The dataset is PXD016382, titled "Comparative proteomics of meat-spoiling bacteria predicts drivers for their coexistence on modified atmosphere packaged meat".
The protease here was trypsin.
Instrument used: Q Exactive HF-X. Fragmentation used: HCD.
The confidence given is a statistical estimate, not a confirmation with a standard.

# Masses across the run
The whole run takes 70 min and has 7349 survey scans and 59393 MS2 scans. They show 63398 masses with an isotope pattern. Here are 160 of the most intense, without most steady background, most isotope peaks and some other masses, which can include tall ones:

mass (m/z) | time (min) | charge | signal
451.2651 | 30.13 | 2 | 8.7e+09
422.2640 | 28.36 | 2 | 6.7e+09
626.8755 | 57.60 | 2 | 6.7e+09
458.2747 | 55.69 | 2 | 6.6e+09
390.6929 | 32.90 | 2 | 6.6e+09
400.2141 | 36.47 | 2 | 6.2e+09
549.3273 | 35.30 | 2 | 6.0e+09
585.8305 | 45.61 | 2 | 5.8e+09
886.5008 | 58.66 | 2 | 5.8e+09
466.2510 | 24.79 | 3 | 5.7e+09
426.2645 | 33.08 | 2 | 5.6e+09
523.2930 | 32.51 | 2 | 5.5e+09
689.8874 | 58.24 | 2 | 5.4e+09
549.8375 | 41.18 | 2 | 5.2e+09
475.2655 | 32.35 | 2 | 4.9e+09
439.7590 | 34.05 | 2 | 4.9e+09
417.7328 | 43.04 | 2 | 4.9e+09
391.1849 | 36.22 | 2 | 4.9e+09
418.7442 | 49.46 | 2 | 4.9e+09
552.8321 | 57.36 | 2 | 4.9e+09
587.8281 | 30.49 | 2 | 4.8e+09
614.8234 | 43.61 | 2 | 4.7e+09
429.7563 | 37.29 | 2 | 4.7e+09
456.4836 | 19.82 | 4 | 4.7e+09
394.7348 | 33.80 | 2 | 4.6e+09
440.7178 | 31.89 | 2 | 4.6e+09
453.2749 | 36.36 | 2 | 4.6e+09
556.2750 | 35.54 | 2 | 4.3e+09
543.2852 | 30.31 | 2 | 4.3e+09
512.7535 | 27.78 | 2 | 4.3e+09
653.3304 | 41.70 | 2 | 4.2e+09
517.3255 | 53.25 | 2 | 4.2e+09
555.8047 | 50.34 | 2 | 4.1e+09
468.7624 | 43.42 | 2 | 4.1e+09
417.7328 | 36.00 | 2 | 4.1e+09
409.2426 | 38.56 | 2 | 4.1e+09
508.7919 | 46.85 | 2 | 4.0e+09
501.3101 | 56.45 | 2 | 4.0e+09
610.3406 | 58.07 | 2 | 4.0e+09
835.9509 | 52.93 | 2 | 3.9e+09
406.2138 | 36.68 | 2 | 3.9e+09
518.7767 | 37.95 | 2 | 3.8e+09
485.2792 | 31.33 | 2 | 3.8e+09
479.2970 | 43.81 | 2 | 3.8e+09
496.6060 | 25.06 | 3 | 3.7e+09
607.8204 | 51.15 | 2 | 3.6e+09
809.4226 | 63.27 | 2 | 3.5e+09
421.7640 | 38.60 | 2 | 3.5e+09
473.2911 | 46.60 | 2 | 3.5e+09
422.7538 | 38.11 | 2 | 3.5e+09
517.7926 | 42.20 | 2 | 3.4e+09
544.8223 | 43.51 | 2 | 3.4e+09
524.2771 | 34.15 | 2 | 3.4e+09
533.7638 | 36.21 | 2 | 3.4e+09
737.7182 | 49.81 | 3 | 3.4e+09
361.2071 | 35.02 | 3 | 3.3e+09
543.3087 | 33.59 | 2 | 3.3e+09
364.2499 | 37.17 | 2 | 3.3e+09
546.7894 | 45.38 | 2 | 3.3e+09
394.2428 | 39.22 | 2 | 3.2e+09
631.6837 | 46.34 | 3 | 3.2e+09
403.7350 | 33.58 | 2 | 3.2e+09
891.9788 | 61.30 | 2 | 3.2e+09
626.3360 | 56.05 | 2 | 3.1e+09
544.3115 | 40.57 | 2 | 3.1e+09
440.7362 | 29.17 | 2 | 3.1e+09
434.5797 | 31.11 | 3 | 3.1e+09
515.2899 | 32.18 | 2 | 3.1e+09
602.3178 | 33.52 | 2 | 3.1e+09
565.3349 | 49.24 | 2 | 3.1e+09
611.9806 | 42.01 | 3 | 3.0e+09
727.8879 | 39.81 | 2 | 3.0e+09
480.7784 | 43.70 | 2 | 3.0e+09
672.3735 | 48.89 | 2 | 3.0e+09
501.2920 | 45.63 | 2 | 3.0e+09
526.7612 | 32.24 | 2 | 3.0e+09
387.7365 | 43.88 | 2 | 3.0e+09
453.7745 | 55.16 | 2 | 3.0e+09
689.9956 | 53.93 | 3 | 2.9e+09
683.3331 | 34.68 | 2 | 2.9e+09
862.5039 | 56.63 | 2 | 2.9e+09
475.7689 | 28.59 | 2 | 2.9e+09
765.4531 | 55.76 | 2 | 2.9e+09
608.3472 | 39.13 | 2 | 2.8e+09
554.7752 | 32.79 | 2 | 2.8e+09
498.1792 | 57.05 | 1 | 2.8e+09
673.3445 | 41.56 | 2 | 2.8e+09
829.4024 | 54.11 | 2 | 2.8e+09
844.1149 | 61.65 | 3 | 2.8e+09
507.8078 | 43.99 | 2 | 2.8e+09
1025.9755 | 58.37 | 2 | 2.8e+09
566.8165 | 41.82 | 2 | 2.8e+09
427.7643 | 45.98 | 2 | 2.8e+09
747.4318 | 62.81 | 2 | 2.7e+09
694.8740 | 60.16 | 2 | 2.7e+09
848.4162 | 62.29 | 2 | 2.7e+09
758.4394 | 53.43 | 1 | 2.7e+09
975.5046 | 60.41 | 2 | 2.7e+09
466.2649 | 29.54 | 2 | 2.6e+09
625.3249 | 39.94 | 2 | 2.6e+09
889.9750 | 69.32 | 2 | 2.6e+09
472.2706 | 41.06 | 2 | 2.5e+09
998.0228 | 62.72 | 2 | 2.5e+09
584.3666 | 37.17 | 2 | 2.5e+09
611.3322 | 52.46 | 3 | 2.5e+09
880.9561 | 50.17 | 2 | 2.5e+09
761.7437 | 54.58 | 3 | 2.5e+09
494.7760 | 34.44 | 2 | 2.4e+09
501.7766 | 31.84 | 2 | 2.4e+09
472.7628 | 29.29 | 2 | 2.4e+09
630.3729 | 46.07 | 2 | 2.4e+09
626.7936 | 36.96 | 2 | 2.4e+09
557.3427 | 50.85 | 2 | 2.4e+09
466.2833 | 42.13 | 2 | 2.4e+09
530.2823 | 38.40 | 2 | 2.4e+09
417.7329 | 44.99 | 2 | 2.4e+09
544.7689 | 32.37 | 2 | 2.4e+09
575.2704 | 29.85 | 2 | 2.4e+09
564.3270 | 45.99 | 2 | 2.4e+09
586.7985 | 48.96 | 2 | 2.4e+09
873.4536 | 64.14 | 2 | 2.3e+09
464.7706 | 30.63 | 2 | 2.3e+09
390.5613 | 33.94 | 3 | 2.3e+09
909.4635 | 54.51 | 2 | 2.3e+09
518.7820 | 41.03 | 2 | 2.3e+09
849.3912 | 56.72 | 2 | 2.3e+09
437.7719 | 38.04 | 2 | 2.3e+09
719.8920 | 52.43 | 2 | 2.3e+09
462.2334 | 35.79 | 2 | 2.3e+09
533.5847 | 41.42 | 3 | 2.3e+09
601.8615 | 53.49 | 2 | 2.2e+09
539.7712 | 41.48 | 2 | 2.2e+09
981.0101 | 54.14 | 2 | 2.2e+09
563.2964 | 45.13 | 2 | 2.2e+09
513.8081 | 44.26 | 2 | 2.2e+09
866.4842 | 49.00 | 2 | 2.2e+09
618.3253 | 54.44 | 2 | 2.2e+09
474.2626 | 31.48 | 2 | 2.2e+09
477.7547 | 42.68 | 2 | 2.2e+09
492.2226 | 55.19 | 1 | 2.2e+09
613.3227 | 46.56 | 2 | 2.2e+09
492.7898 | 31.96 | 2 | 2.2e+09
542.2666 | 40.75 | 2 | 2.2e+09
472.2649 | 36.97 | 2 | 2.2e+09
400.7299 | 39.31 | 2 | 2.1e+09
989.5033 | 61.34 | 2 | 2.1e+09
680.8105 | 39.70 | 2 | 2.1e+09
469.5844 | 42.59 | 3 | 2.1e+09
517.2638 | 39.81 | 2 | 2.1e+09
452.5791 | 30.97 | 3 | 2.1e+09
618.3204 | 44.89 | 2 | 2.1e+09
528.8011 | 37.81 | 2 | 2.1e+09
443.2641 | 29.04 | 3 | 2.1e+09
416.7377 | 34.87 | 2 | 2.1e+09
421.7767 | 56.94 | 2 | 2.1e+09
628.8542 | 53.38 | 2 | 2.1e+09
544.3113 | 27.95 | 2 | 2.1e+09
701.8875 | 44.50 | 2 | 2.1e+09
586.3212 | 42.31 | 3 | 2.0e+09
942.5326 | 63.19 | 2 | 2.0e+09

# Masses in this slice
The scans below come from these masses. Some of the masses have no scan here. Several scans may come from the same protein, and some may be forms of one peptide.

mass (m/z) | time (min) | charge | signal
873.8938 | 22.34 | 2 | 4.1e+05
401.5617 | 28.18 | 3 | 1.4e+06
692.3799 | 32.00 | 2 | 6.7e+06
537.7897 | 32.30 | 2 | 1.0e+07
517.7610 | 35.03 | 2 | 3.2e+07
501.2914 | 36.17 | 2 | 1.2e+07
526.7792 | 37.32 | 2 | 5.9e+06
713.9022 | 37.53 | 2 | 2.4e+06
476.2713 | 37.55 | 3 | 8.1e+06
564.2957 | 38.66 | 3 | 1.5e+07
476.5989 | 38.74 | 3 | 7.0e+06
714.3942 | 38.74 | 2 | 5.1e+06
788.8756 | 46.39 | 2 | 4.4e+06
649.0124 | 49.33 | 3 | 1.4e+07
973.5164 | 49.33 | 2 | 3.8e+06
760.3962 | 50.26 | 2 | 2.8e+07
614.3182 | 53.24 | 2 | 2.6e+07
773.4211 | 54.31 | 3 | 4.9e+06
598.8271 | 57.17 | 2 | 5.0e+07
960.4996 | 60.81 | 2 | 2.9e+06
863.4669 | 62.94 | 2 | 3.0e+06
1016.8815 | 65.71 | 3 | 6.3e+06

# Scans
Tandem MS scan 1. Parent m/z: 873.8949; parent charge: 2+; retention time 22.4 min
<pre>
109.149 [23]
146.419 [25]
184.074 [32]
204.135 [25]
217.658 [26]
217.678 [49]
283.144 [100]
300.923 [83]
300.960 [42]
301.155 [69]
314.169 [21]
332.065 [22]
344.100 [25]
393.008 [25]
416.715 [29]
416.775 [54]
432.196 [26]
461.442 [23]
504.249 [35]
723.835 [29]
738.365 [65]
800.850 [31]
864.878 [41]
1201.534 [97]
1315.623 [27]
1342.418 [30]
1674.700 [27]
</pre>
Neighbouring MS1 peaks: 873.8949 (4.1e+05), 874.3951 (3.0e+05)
Proposed peptide: none found

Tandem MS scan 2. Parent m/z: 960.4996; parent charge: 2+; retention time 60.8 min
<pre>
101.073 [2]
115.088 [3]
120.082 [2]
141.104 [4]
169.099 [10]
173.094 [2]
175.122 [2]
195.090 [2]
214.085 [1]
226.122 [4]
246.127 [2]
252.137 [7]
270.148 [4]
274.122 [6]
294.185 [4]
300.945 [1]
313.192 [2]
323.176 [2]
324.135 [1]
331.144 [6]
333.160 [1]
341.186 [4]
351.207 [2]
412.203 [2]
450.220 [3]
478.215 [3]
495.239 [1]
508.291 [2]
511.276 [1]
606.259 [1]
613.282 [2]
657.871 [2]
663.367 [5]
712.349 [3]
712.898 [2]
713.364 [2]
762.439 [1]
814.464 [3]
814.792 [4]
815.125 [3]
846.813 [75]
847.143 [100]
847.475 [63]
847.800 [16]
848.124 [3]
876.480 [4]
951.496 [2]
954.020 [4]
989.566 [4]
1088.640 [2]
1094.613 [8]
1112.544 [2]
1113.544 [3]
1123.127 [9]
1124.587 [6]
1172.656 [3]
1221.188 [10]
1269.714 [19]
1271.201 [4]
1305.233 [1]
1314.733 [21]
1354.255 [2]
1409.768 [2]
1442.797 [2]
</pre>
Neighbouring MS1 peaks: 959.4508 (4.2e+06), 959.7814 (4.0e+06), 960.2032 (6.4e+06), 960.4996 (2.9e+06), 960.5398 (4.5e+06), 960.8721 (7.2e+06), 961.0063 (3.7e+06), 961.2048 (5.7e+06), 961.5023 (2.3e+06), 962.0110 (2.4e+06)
Proposed peptide: SWGFQPEVINVGGGFGIR
Est. probability: 90%
Fragment assignments:
- 175.122: y1
- 663.367: y7
- 762.439: y8
- 876.480: y9
- 989.566: y10
- 1088.640: y11
- 1314.733: y13
- 657.871: y13^2+
- 1442.797: y14
- 274.122: b2
- 331.144: b3
- 478.215: b4
- 712.898: y14-H2O^2+
- 246.127: a2
- 450.220: a4
- 951.496: p-H2O^2+
- 101.073: Q immonium
- 120.082: F immonium

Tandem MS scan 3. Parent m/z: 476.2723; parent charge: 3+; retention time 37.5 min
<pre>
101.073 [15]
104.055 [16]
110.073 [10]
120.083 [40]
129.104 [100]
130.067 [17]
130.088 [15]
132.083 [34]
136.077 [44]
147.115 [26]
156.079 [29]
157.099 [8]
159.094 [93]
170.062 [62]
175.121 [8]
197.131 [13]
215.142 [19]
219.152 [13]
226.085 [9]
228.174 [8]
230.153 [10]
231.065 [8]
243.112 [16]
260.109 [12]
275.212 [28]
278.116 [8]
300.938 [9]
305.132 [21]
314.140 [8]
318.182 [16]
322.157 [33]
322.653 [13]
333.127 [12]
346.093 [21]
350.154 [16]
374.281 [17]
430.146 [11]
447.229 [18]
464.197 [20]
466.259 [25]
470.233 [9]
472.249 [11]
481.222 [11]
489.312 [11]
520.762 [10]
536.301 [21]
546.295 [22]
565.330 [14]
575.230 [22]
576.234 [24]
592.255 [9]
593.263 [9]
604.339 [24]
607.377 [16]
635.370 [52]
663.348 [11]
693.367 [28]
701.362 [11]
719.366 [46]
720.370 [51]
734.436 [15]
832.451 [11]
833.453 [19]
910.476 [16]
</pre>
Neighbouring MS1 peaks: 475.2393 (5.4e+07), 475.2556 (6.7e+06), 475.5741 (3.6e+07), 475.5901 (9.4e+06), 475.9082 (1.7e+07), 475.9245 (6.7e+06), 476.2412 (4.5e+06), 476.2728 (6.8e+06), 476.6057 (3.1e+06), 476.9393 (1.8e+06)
Proposed peptide: NPRPAVVFVENGK
Est. probability: 99%
Fragment assignments:
- 147.115: y1
- 318.182: y3
- 447.229: y4
- 546.295: y5
- 693.367: y6
- 536.301: b5
- 635.370: b6
- 734.436: b7
- 129.104: y1-H2O
- 130.088: y1-NH3
- 607.377: a6
- 120.083: F immonium
Probable co-eluting peptide: WYNQLDDDVKK (3+, m/z 475.24): y2 275.212, b2 350.154, y3 374.281, b3 464.197, y4 489.312, b4 592.255, y5 604.339, y6 719.366, y7 832.451

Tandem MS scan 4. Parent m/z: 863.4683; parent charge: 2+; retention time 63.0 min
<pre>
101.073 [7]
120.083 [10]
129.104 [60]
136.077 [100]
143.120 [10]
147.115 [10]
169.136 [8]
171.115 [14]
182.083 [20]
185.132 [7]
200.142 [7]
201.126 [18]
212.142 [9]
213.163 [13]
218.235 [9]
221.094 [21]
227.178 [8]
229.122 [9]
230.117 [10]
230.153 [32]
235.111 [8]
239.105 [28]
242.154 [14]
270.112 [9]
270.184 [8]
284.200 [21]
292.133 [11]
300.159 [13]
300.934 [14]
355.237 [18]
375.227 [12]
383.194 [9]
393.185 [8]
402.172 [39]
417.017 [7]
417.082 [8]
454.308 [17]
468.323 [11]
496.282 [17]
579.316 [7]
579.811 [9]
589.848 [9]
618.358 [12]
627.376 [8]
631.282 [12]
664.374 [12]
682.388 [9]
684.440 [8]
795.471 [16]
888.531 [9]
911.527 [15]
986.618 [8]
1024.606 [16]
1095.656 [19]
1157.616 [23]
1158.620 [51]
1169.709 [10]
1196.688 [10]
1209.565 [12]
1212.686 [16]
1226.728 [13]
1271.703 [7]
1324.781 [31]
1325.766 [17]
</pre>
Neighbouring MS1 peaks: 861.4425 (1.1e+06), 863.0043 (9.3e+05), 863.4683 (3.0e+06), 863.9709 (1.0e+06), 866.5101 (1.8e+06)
Proposed peptide: TKPGDILSVLATGAYGY
Est. probability: 99%
Fragment assignments:
- 182.083: y1
- 239.105: y2
- 402.172: y3
- 631.282: y6
- 230.153: b2
- 911.527: b9
- 1024.606: b10
- 1095.656: b11
- 1196.688: b12
- 627.376: b13^2+
- 1324.781: b14
- 221.094: y2-H2O
- 212.142: b2-H2O
- 589.848: b12-H2O^2+
- 618.358: b13-H2O^2+
- 230.117: int. ATG
- 270.112: int. PGD
- 284.200: int. VLA
- 292.133: int. GAY
- 383.194: int. PGDI
- 496.282: int. PGDIL
- 136.077: Y immonium

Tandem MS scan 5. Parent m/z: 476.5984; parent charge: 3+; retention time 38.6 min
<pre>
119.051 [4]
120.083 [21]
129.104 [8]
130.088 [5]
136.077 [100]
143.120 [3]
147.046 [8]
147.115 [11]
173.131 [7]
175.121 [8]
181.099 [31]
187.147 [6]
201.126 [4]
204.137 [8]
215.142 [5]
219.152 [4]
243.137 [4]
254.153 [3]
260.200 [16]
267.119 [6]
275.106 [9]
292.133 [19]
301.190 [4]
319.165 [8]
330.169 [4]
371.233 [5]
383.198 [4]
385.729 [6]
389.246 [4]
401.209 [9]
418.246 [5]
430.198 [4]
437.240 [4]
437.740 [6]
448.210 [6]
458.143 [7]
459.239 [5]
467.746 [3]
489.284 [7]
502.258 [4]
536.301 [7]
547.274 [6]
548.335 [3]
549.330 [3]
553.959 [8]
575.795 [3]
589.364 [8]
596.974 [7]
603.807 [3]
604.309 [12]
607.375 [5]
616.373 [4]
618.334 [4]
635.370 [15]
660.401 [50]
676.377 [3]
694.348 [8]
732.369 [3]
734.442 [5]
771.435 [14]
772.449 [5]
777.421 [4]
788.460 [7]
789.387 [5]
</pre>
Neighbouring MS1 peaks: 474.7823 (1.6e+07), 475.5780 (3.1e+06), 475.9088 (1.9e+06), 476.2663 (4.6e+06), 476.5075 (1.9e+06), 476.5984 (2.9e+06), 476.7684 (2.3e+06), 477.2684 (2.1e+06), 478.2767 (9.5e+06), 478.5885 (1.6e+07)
Compared with scan 3, the neutral mass is about 0.98 Da heavier. Recurring here: that scan's b5, b6, b7 and y1. Moved by the same mass: scan 3's y3 to 319.165, y4 to 448.210, y5 to 547.274, y6 to 694.348.
Proposed peptide: NPRPAVVFVEN(deam)GK
Est. probability: 99%
Fragment assignments:
- 147.115: y1
- 204.137: y2
- 319.165: y3
- 448.210: y4
- 547.274: y5
- 694.348: y6
- 536.301: b5
- 635.370: b6
- 734.442: b7
- 129.104: y1-H2O
- 130.088: y1-NH3
- 430.198: y4-H2O
- 437.740: y8-H2O^2+
- 607.375: a6
- 120.083: F immonium

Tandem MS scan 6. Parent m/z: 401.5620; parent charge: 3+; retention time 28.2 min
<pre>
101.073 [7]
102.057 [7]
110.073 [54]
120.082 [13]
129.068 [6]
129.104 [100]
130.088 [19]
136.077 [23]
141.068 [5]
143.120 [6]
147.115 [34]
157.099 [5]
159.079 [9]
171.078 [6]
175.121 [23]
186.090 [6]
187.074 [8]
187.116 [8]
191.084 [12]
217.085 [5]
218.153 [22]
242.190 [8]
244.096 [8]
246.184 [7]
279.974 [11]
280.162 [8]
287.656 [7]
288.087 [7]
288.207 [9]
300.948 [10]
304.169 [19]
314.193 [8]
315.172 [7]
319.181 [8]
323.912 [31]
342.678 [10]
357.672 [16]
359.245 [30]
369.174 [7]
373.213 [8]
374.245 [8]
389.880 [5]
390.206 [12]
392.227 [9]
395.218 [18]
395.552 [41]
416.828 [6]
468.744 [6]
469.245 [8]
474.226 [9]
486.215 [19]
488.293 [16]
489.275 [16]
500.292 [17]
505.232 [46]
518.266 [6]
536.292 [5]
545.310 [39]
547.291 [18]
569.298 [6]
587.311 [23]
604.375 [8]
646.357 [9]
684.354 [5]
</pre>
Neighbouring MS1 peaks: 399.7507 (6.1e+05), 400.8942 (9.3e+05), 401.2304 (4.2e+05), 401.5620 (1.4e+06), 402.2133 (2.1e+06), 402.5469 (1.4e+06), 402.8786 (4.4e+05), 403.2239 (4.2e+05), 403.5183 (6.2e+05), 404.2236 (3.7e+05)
Proposed peptide: HQGYIDTIKK
Est. probability: 80%
Fragment assignments:
- 147.115: y1
- 604.375: y5
- 486.215: b4
- 130.088: y1-NH3
- 395.552: p-H2O^3+
- 110.073: H immonium
- 136.077: Y immonium

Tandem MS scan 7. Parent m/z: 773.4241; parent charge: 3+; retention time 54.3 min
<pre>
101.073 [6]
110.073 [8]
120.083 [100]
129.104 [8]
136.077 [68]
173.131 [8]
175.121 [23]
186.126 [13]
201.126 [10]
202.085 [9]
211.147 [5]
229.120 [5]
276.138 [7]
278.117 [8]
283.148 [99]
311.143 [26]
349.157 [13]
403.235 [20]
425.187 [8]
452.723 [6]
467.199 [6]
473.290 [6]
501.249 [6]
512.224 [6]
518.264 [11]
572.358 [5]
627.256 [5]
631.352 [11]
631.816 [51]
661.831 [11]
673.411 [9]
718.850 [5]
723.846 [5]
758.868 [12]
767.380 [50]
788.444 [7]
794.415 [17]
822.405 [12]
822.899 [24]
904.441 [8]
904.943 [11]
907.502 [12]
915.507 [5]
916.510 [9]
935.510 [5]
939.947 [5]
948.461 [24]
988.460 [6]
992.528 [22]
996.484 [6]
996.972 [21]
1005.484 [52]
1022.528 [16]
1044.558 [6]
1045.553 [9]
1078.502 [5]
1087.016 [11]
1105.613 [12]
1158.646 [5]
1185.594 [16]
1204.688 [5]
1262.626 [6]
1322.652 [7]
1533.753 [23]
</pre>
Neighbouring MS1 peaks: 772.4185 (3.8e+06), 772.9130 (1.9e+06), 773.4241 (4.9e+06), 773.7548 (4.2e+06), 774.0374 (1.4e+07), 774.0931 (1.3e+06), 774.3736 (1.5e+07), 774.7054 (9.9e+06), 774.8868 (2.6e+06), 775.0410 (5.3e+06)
Proposed peptide: KYANANNQPLVIGFDGTNLIR
Est. probability: 90%
Fragment assignments:
- 175.121: y1
- 673.411: y6
- 788.444: y7
- 935.510: y8
- 992.528: y9
- 1105.613: y10
- 1204.688: y11
- 904.441: b8
- 452.723: b8^2+
- 501.249: b9^2+
- 349.157: int. YAN
- 101.073: Q immonium
- 120.083: F immonium
- 136.077: Y immonium

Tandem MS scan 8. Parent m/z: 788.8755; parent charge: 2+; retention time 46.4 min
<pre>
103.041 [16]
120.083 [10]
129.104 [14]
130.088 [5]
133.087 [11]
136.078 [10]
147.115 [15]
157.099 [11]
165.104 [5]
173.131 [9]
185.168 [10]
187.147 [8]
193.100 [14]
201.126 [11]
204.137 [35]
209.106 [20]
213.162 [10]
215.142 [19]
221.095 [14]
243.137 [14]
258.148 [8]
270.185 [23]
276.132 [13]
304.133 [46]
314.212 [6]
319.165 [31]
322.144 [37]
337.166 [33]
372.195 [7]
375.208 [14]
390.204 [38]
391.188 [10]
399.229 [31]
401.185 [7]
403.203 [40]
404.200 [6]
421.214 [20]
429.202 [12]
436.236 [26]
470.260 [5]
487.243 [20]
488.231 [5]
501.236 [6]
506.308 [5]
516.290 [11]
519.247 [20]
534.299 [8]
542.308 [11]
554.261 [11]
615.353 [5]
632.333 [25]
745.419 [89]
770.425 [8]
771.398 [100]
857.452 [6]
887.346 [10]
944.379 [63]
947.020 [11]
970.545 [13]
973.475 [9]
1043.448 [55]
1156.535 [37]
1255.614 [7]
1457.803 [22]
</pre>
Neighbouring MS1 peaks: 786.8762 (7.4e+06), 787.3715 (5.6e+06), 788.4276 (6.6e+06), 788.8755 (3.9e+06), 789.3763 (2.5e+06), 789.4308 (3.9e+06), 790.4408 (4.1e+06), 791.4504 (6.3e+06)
Proposed peptide: GYTVIVGDSMYDEK
Est. probability: 99%
Fragment assignments:
- 147.115: y1
- 391.188: y3
- 944.379: y8
- 1043.448: y9
- 1156.535: y10
- 1255.614: y11
- 221.095: b2
- 322.144: b3
- 421.214: b4
- 534.299: b5
- 129.104: y1-H2O
- 130.088: y1-NH3
- 258.148: y2-H2O
- 304.133: b3-H2O
- 403.203: b4-H2O
- 516.290: b5-H2O
- 615.353: b6-H2O
- 193.100: a2
- 506.308: a5
- 270.185: int. IVG
- 314.212: int. TVI
- 136.078: Y immonium

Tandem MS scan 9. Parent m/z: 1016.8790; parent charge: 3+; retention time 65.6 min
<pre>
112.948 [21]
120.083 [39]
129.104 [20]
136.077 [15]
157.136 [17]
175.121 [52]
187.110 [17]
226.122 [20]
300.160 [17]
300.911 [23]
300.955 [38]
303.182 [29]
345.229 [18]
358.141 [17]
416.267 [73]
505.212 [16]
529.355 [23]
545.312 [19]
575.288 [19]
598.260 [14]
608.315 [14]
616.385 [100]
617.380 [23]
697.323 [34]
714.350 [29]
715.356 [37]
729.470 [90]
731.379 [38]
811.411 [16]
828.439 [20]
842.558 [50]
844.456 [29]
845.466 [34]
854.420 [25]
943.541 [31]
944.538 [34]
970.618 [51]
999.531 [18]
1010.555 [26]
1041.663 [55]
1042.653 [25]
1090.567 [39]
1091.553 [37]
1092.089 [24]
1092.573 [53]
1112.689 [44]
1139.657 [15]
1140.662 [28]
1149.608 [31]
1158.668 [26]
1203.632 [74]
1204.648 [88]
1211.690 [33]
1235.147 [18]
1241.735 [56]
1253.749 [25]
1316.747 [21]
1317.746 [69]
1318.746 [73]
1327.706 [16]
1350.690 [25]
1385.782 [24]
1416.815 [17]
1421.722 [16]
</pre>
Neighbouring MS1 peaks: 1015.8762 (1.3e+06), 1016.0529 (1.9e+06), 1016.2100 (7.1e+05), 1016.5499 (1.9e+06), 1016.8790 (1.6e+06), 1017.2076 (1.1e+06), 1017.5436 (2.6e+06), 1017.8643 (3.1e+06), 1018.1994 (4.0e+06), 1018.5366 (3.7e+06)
Proposed peptide: LLDEHPNVDGIFAGNDVEAAQILSLIQR as its M+1 isotope
Est. probability: 90%
Fragment assignments:
- 175.121: y1
- 303.182: y2
- 416.267: y3
- 529.355: y4
- 616.385: y5
- 729.470: y6
- 842.558: y7
- 970.618: y8
- 1041.663: y9
- 1112.689: y10
- 1241.735: y11
- 608.315: b5
- 1350.690: b12
- 1421.722: b13
- 854.420: b16^2+
- 300.160: int. VEA
- 358.141: int. AGND
- 120.083: F immonium

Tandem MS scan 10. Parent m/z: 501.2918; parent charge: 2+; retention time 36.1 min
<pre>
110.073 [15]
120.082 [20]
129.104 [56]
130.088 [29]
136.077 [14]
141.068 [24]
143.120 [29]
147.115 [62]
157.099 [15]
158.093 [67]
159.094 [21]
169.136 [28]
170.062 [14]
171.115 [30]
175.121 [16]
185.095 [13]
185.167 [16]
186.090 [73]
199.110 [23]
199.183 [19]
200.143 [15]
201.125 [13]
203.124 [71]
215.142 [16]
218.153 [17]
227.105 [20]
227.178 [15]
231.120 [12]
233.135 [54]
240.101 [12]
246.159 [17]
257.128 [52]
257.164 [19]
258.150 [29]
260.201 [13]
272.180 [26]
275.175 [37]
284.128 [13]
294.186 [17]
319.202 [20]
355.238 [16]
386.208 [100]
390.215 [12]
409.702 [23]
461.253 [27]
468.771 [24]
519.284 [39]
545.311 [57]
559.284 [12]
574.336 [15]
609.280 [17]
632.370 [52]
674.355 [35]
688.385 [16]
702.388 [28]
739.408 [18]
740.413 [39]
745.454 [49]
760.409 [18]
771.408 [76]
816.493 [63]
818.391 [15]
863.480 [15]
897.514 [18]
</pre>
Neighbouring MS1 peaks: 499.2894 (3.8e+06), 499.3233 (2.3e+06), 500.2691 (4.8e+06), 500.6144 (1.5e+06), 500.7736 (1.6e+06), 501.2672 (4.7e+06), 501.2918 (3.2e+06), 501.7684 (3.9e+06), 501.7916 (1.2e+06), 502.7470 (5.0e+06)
Proposed peptide: NAALLAETAK
Est. probability: 99%
Fragment assignments:
- 147.115: y1
- 218.153: y2
- 319.202: y3
- 519.284: y5
- 632.370: y6
- 745.454: y7
- 816.493: y8
- 186.090: b2
- 257.128: b3
- 129.104: y1-H2O
- 130.088: y1-NH3
- 200.143: y2-H2O
- 201.125: y2-NH3
- 240.101: b3-NH3
- 158.093: a2

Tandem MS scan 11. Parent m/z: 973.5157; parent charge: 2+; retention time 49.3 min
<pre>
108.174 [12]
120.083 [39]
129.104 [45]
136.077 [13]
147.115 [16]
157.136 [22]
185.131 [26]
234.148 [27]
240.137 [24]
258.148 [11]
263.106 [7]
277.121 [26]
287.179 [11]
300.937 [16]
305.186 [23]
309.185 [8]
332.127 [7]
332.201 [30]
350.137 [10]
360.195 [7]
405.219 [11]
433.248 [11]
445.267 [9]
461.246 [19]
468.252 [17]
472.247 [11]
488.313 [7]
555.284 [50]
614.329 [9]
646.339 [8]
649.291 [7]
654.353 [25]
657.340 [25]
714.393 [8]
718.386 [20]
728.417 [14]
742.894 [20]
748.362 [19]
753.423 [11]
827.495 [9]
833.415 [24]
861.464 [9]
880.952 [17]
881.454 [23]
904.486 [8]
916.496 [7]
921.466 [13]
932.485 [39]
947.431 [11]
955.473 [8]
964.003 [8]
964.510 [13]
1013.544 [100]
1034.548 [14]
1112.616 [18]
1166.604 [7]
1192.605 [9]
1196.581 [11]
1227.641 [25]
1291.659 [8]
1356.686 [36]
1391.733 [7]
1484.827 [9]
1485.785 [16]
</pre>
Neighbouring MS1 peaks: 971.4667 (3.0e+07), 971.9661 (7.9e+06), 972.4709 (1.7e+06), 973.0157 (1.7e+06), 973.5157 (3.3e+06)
Proposed peptide: AIFEKEDVPYVVSYASK as its M+1 isotope
Est. probability: 99%
Fragment assignments:
- 147.115: y1
- 234.148: y2
- 305.186: y3
- 468.252: y4
- 555.284: y5
- 654.353: y6
- 753.423: y7
- 916.496: y8
- 1013.544: y9
- 1112.616: y10
- 1227.641: y11
- 614.329: y11^2+
- 1356.686: y12
- 742.894: y13^2+
- 880.952: y15^2+
- 185.131: b2
- 332.201: b3
- 461.246: b4
- 718.386: b6
- 833.415: b7
- 932.485: b8
- 1192.605: b10
- 646.339: b11^2+
- 129.104: y1-H2O
- 287.179: y3-H2O
- 157.136: a2
- 433.248: a4
- 904.486: a8
- 964.003: p-H2O^2+
- 240.137: int. EK-H2O
- 258.148: int. EK
- 277.121: int. FE
- 360.195: int. VPY
- 405.219: int. FEK
- 472.247: int. KEDV
- 120.083: F immonium
- 136.077: Y immonium
- 881.454: y15^2+ M+1
- 964.510: p-H2O^2+ M+1

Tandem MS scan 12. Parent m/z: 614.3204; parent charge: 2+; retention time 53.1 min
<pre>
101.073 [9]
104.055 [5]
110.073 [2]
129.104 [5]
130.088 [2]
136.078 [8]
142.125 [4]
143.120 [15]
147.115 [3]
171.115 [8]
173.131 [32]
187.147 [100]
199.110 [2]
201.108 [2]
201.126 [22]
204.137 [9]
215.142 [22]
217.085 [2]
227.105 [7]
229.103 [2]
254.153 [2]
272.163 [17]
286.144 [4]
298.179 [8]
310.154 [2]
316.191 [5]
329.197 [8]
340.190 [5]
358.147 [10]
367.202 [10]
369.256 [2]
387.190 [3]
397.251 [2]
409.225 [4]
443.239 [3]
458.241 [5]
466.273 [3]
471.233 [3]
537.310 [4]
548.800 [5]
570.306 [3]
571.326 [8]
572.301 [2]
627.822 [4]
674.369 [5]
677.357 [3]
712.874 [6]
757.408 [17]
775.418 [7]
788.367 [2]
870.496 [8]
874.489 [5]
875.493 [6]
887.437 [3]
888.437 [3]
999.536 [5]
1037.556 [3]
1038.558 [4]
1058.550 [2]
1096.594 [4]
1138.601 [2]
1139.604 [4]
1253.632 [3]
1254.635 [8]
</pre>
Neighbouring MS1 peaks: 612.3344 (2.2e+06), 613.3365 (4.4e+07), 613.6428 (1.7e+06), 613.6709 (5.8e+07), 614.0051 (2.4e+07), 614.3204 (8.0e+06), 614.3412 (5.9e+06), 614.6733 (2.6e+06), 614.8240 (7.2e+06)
Proposed peptide: MPEIWIEPGR
Est. probability: 98%
Fragment assignments:
- 329.197: y3
- 458.241: y4
- 571.326: y5
- 757.408: y6
- 870.496: y7
- 999.536: y8
- 1096.594: y9
- 548.800: y9^2+
- 229.103: b2
- 358.147: b3
- 471.233: b4
- 201.108: a2
- 443.239: a4
- 104.055: M immonium
Probable co-eluting peptide: TITVAVDTYVTHAVYGK (3+, m/z 613.34): y1 147.115, y2 204.137, b2 215.142, b3 316.191, y3 367.202, y4 466.273, y5 537.310, y6 674.369, y7 775.418, y8 874.489, y9 1037.556, y10 1138.601, y11 1253.632

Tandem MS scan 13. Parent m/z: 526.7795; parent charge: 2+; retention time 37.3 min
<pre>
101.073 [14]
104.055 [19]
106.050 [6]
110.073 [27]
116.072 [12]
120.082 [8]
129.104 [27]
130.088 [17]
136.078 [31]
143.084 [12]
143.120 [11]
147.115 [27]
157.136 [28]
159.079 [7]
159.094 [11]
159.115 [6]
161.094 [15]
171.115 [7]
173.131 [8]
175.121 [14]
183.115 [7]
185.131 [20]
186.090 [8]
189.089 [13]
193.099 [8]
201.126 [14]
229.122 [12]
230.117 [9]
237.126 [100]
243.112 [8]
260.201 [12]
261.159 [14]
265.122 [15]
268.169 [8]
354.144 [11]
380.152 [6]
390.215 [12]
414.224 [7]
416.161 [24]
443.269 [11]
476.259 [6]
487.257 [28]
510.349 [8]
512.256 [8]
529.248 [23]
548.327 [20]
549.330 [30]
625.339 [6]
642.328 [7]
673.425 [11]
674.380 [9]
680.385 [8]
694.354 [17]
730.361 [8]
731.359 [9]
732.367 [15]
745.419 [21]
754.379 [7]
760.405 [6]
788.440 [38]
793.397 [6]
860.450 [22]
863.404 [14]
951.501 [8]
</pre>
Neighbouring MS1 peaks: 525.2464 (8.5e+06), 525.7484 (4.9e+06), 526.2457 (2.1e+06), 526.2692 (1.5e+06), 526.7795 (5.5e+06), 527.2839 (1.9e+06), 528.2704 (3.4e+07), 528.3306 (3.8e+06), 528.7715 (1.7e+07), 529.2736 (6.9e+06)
Proposed peptide: TYDYHIIK
Est. probability: 98%
Fragment assignments:
- 147.115: y1
- 260.201: y2
- 510.349: y4
- 788.440: y6
- 951.501: y7
- 476.259: y7^2+
- 265.122: b2
- 380.152: b3
- 129.104: y1-H2O
- 130.088: y1-NH3
- 237.126: a2
- 416.161: int. DYH
- 529.248: int. DYHI
- 110.073: H immonium
- 136.078: Y immonium

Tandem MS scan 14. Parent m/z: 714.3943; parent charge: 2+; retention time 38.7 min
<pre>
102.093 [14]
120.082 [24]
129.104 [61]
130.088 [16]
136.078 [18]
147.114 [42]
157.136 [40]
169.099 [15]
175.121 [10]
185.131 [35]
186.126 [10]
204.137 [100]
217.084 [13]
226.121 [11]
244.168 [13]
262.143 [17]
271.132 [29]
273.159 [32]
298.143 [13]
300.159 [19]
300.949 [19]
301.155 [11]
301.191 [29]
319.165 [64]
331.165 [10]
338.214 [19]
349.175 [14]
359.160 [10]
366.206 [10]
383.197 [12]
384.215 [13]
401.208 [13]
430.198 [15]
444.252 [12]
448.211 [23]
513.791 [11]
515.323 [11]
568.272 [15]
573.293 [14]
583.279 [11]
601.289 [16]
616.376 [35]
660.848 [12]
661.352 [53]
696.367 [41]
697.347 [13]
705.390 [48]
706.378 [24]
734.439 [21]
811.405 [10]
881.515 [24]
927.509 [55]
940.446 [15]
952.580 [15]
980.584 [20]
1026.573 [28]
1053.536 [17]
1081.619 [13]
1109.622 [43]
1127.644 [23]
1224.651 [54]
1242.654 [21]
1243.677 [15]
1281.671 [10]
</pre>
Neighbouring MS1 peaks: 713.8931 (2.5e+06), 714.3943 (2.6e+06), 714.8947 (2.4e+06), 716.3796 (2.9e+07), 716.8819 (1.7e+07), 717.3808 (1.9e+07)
Same neutral mass as scan 5, at another charge and at about the same time. Recurring here: scan 5's b7, y1, y2, y3 and y4.
Proposed peptide: NPRPAVVFVEN(deam)GK
Est. probability: 99%
Fragment assignments:
- 147.114: y1
- 204.137: y2
- 319.165: y3
- 448.211: y4
- 734.439: b7
- 881.515: b8
- 980.584: b9
- 1109.622: b10
- 1224.651: b11
- 1281.671: b12
- 129.104: y1-H2O
- 130.088: y1-NH3
- 186.126: y2-H2O
- 301.155: y3-H2O
- 430.198: y4-H2O
- 952.580: a9
- 705.390: p-H2O^2+
- 120.082: F immonium

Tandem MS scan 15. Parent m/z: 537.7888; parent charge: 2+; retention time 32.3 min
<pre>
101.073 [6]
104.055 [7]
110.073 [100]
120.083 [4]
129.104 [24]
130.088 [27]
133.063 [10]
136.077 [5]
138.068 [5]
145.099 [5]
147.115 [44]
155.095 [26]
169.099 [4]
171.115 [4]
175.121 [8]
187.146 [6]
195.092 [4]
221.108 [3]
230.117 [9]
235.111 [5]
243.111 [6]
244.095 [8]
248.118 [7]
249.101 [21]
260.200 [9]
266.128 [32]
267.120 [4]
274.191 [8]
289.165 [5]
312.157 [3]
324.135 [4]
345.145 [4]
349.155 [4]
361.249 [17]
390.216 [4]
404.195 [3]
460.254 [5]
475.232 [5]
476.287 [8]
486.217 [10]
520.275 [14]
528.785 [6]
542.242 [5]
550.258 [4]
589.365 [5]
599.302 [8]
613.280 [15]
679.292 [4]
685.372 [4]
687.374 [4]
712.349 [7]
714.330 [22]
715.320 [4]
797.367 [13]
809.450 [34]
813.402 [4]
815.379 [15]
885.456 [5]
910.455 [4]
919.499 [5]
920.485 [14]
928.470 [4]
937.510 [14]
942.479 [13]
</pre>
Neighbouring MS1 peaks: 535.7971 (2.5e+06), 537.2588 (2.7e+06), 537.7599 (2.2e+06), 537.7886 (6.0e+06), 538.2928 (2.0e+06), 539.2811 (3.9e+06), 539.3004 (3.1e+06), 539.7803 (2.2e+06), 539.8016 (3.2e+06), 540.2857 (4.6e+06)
Proposed peptide: HQGYIDTIK
Est. probability: 99%
Fragment assignments:
- 147.115: y1
- 260.200: y2
- 361.249: y3
- 589.365: y5
- 809.450: y7
- 937.510: y8
- 266.128: b2
- 486.217: b4
- 599.302: b5
- 714.330: b6
- 815.379: b7
- 928.470: b8
- 129.104: y1-H2O
- 130.088: y1-NH3
- 919.499: y8-H2O
- 920.485: y8-NH3
- 460.254: y8-H2O^2+
- 248.118: b2-H2O
- 249.101: b2-NH3
- 349.155: b6-NH3^2+
- 797.367: b7-H2O
- 910.455: b8-H2O
- 528.785: p-H2O^2+
- 101.073: Q immonium
- 110.073: H immonium
- 136.077: Y immonium

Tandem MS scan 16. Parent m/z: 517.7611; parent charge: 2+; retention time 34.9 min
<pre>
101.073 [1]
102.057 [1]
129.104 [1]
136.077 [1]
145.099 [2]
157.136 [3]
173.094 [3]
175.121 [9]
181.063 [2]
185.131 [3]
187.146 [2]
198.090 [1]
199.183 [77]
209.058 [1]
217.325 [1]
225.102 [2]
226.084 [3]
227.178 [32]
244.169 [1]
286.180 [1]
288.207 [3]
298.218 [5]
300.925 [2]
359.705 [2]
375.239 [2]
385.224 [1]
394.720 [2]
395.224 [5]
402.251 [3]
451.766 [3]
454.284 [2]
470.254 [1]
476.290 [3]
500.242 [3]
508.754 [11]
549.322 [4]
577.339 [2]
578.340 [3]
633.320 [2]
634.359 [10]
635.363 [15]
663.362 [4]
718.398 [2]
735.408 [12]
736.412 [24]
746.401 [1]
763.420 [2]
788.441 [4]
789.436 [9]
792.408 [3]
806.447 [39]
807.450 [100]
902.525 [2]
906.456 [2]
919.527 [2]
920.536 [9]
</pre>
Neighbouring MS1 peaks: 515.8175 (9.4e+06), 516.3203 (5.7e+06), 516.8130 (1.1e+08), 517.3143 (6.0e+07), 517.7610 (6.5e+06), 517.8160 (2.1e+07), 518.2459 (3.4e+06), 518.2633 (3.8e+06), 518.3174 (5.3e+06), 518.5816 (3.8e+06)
Proposed peptide: QNENFNLR
Est. probability: 90%
Fragment assignments:
- 175.121: y1
- 288.207: y2
- 402.251: y3
- 549.322: y4
- 663.362: y5
- 792.408: y6
- 906.456: y7
- 385.224: y3-NH3
- 225.102: b2-H2O
- 226.084: b2-NH3
- 101.073: a1
- 508.754: p-H2O^2+
- 102.057: E immonium
Probable co-eluting peptide: IIATGTTSIR (2+, m/z 516.81): b2 227.178, b3 298.218, y3 375.239, y4 476.290, y5 577.339, y6 634.359, y7 735.408, y8 806.447, y9 919.527

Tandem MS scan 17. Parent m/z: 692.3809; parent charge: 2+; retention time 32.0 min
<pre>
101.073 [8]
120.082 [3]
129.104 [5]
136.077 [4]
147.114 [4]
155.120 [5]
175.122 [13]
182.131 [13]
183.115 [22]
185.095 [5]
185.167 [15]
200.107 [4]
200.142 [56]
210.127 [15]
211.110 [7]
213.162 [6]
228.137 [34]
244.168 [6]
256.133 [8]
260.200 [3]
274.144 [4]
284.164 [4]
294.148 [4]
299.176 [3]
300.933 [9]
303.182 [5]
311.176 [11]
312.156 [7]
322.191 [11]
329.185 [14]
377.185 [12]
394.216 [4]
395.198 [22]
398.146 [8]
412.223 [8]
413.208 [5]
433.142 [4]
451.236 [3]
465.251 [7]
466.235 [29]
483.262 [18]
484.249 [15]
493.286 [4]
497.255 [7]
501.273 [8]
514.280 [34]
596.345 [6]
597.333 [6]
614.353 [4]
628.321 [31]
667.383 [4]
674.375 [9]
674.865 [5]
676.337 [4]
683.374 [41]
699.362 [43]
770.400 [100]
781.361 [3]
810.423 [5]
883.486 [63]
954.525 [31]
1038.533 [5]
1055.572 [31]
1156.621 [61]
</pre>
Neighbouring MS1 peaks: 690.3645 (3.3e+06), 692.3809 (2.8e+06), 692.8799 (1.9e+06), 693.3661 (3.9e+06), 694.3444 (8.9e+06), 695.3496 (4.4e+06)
Proposed peptide: QVTTAIAANPNQR
Est. probability: 99%
Fragment assignments:
- 175.122: y1
- 303.182: y2
- 514.280: y4
- 628.321: y5
- 699.362: y6
- 770.400: y7
- 883.486: y8
- 954.525: y9
- 1055.572: y10
- 1156.621: y11
- 228.137: b2
- 329.185: b3
- 501.273: b5
- 614.353: b6
- 497.255: y4-NH3
- 210.127: b2-H2O
- 211.110: b2-NH3
- 311.176: b3-H2O
- 312.156: b3-NH3
- 412.223: b4-H2O
- 413.208: b4-NH3
- 483.262: b5-H2O
- 484.249: b5-NH3
- 596.345: b6-H2O
- 597.333: b6-NH3
- 667.383: b7-H2O
- 101.073: a1
- 200.142: a2
- 683.374: p-H2O^2+
- 256.133: int. TTA-H2O
- 274.144: int. TTA

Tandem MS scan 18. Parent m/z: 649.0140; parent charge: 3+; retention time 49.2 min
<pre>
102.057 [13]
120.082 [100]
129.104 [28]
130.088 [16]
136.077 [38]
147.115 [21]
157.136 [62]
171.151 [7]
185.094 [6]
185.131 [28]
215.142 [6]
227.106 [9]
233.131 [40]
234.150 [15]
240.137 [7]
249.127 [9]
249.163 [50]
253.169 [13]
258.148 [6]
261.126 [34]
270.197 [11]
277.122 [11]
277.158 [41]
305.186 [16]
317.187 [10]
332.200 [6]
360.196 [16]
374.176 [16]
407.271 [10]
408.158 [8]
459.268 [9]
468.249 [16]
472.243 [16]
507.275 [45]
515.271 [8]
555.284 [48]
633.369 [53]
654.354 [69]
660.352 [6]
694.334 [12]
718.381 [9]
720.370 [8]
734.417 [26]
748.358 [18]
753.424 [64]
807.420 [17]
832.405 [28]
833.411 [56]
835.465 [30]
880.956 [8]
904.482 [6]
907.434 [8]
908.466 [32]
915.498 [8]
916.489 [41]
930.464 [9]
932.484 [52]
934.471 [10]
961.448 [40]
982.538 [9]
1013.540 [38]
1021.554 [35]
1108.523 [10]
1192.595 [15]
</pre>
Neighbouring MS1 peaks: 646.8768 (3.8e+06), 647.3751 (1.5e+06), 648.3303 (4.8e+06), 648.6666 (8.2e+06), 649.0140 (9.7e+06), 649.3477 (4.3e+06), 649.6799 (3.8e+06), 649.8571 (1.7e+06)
Proposed peptide: AIFEKEDVPYVVSYASK
Est. probability: 99%
Fragment assignments:
- 147.115: y1
- 234.150: y2
- 305.186: y3
- 468.249: y4
- 555.284: y5
- 654.354: y6
- 753.424: y7
- 916.489: y8
- 1013.540: y9
- 507.275: y9^2+
- 807.420: y14^2+
- 880.956: y15^2+
- 185.131: b2
- 332.200: b3
- 718.381: b6
- 833.411: b7
- 932.484: b8
- 515.271: b9^2+
- 1192.595: b10
- 129.104: y1-H2O
- 130.088: y1-NH3
- 157.136: a2
- 904.482: a8
- 233.131: int. PY-CO
- 240.137: int. EK-H2O
- 249.127: int. FE-CO
- 258.148: int. EK
- 261.126: int. PY
- 277.122: int. FE
- 360.196: int. VPY
- 459.268: int. VPYV
- 472.243: int. KEDV
- 102.057: E immonium
- 120.082: F immonium
- 136.077: Y immonium

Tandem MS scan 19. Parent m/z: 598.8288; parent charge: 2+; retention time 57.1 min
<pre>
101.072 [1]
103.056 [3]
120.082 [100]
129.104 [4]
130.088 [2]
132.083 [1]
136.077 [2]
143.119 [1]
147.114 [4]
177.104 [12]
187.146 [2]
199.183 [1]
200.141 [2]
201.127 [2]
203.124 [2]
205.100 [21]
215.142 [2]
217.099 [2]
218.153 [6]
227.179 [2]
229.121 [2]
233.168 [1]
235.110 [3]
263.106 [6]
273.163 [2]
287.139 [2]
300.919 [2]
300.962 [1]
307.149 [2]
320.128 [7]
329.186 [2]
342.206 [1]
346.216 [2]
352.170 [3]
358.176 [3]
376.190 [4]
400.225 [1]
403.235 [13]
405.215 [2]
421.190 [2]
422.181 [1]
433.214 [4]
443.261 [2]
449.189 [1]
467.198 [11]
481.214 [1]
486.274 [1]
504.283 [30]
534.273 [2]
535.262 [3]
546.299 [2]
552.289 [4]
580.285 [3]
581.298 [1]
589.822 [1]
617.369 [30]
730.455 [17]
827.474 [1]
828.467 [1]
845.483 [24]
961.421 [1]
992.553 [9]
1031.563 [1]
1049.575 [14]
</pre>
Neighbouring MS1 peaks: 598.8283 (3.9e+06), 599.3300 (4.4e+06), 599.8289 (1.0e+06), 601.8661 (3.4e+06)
Proposed peptide: FGFDLLTGQAK
Est. probability: 99%
Fragment assignments:
- 147.114: y1
- 218.153: y2
- 346.216: y3
- 403.235: y4
- 504.283: y5
- 617.369: y6
- 730.455: y7
- 845.483: y8
- 992.553: y9
- 1049.575: y10
- 205.100: b2
- 352.170: b3
- 467.198: b4
- 580.285: b5
- 129.104: y1-H2O
- 130.088: y1-NH3
- 200.141: y2-H2O
- 201.127: y2-NH3
- 329.186: y3-NH3
- 486.274: y5-H2O
- 827.474: y8-H2O
- 1031.563: y10-H2O
- 449.189: b4-H2O
- 177.104: a2
- 552.289: a5
- 589.822: p-H2O^2+
- 187.146: int. LT-CO
- 199.183: int. LL-CO
- 215.142: int. LT
- 227.179: int. LL
- 229.121: int. DL
- 235.110: int. FD-CO
- 263.106: int. FD
- 287.139: int. TGQ
- 320.128: int. GFD
- 342.206: int. DLL
- 358.176: int. TGQA
- 376.190: int. FDL
- 400.225: int. LTGQ
- 433.214: int. GFDL
- 101.072: Q immonium
- 120.082: F immonium

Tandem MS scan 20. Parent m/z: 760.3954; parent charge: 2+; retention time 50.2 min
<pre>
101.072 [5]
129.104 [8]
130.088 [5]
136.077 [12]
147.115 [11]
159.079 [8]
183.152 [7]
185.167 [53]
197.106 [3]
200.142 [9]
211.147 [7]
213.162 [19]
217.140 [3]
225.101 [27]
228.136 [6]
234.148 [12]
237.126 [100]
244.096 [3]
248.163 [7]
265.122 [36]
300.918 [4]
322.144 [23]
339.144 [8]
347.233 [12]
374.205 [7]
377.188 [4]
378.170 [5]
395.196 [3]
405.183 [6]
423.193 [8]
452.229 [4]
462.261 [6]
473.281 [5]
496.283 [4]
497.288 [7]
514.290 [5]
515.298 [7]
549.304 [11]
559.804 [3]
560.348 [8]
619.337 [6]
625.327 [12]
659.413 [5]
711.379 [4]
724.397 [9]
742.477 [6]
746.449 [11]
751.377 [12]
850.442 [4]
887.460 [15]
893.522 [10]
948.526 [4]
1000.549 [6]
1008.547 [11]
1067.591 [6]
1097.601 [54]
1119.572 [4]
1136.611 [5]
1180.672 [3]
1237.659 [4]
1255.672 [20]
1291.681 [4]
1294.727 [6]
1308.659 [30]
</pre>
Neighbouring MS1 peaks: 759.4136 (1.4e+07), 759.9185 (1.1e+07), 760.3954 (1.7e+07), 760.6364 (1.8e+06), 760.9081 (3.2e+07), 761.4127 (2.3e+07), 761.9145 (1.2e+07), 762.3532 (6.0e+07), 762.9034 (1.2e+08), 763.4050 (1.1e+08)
Proposed peptide: TYGTPLYVYDVTK
Est. probability: 99%
Fragment assignments:
- 147.115: y1
- 248.163: y2
- 347.233: y3
- 462.261: y4
- 625.327: y5
- 724.397: y6
- 887.460: y7
- 1000.549: y8
- 1097.601: y9
- 549.304: y9^2+
- 1255.672: y11
- 265.122: b2
- 322.144: b3
- 423.193: b4
- 129.104: y1-H2O
- 130.088: y1-NH3
- 1237.659: y11-H2O
- 619.337: y11-H2O^2+
- 405.183: b4-H2O
- 237.126: a2
- 395.196: a4
- 159.079: int. GT
- 183.152: int. PL-CO
- 211.147: int. PL
- 378.170: int. VYD
- 473.281: int. PLYV
- 751.377: int. PLYVYD
- 136.077: Y immonium
Probable co-eluting peptide: VIGDQDFSVNVISK (2+, m/z 760.91): b2 213.162, y2 234.148, y5 560.348, y6 659.413, y7 746.449, y8 893.522, y9 1008.547, y10 1136.611, y12 1308.659

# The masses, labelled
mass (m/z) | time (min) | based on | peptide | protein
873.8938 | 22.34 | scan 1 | unknown | -
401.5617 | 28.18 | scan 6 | HQGYIDTIKK (uncertain) | Sucrose operon repressor ScrR, LacI family (A0ABP2B8C2), if the peptide is right
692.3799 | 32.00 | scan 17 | QVTTAIAANPNQR | ABC transporter permease (A0A9Q3SVX6)
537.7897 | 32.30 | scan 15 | HQGYIDTIK | Sucrose operon repressor ScrR, LacI family (A0ABP2B8C2)
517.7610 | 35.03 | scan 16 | QNENFNLR | lysA
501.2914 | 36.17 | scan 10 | NAALLAETAK | lysA
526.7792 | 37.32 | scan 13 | TYDYHIIK | ABC transporter permease (A0A9Q3SVX6)
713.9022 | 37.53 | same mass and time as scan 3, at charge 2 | NPRPAVVFVENGK | lysA
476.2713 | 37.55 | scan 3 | NPRPAVVFVENGK | lysA
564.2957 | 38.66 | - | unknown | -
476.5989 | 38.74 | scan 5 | NPRPAVVFVEN(deam)GK | lysA
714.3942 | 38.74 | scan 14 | NPRPAVVFVEN(deam)GK | lysA
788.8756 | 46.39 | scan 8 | GYTVIVGDSMYDEK | Sucrose operon repressor ScrR, LacI family (A0ABP2B8C2)
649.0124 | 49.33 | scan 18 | AIFEKEDVPYVVSYASK | lysA
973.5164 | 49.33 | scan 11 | AIFEKEDVPYVVSYASK as its M+1 isotope | lysA
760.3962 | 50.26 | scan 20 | TYGTPLYVYDVTK | lysA
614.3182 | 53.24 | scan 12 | MPEIWIEPGR | lysA
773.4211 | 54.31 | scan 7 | KYANANNQPLVIGFDGTNLIR | Sucrose operon repressor ScrR, LacI family (A0ABP2B8C2)
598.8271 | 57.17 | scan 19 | FGFDLLTGQAK | lysA
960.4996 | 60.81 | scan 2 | SWGFQPEVINVGGGFGIR | lysA
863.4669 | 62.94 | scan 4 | TKPGDILSVLATGAYGY | a variant or close relative of lysA
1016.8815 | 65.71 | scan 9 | LLDEHPNVDGIFAGNDVEAAQILSLIQR as its M+1 isotope | Sucrose operon repressor ScrR, LacI family (A0ABP2B8C2)

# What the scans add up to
- Scans 2, 3, 4, 5, 10, 11, 12, 14, 16, 18, 19 and 20: 9 peptides of Diaminopimelate decarboxylase (lysA, A0ABP2B7P8) or of its close relatives.
- Scans 7, 8, 9 and 15: 4 peptides of Sucrose operon repressor ScrR, LacI family (C122C_0057, A0ABP2B8C2). These scans cover residues 90-103, 194-202 and 229-277 of its 327 residues. Scan 6 may belong here too.
- Scans 13 and 17: 2 peptides of ABC transporter permease (KIJ12_00175, A0A9Q3SVX6). These scans cover residues 165-177 and 205-212 of its 412 residues.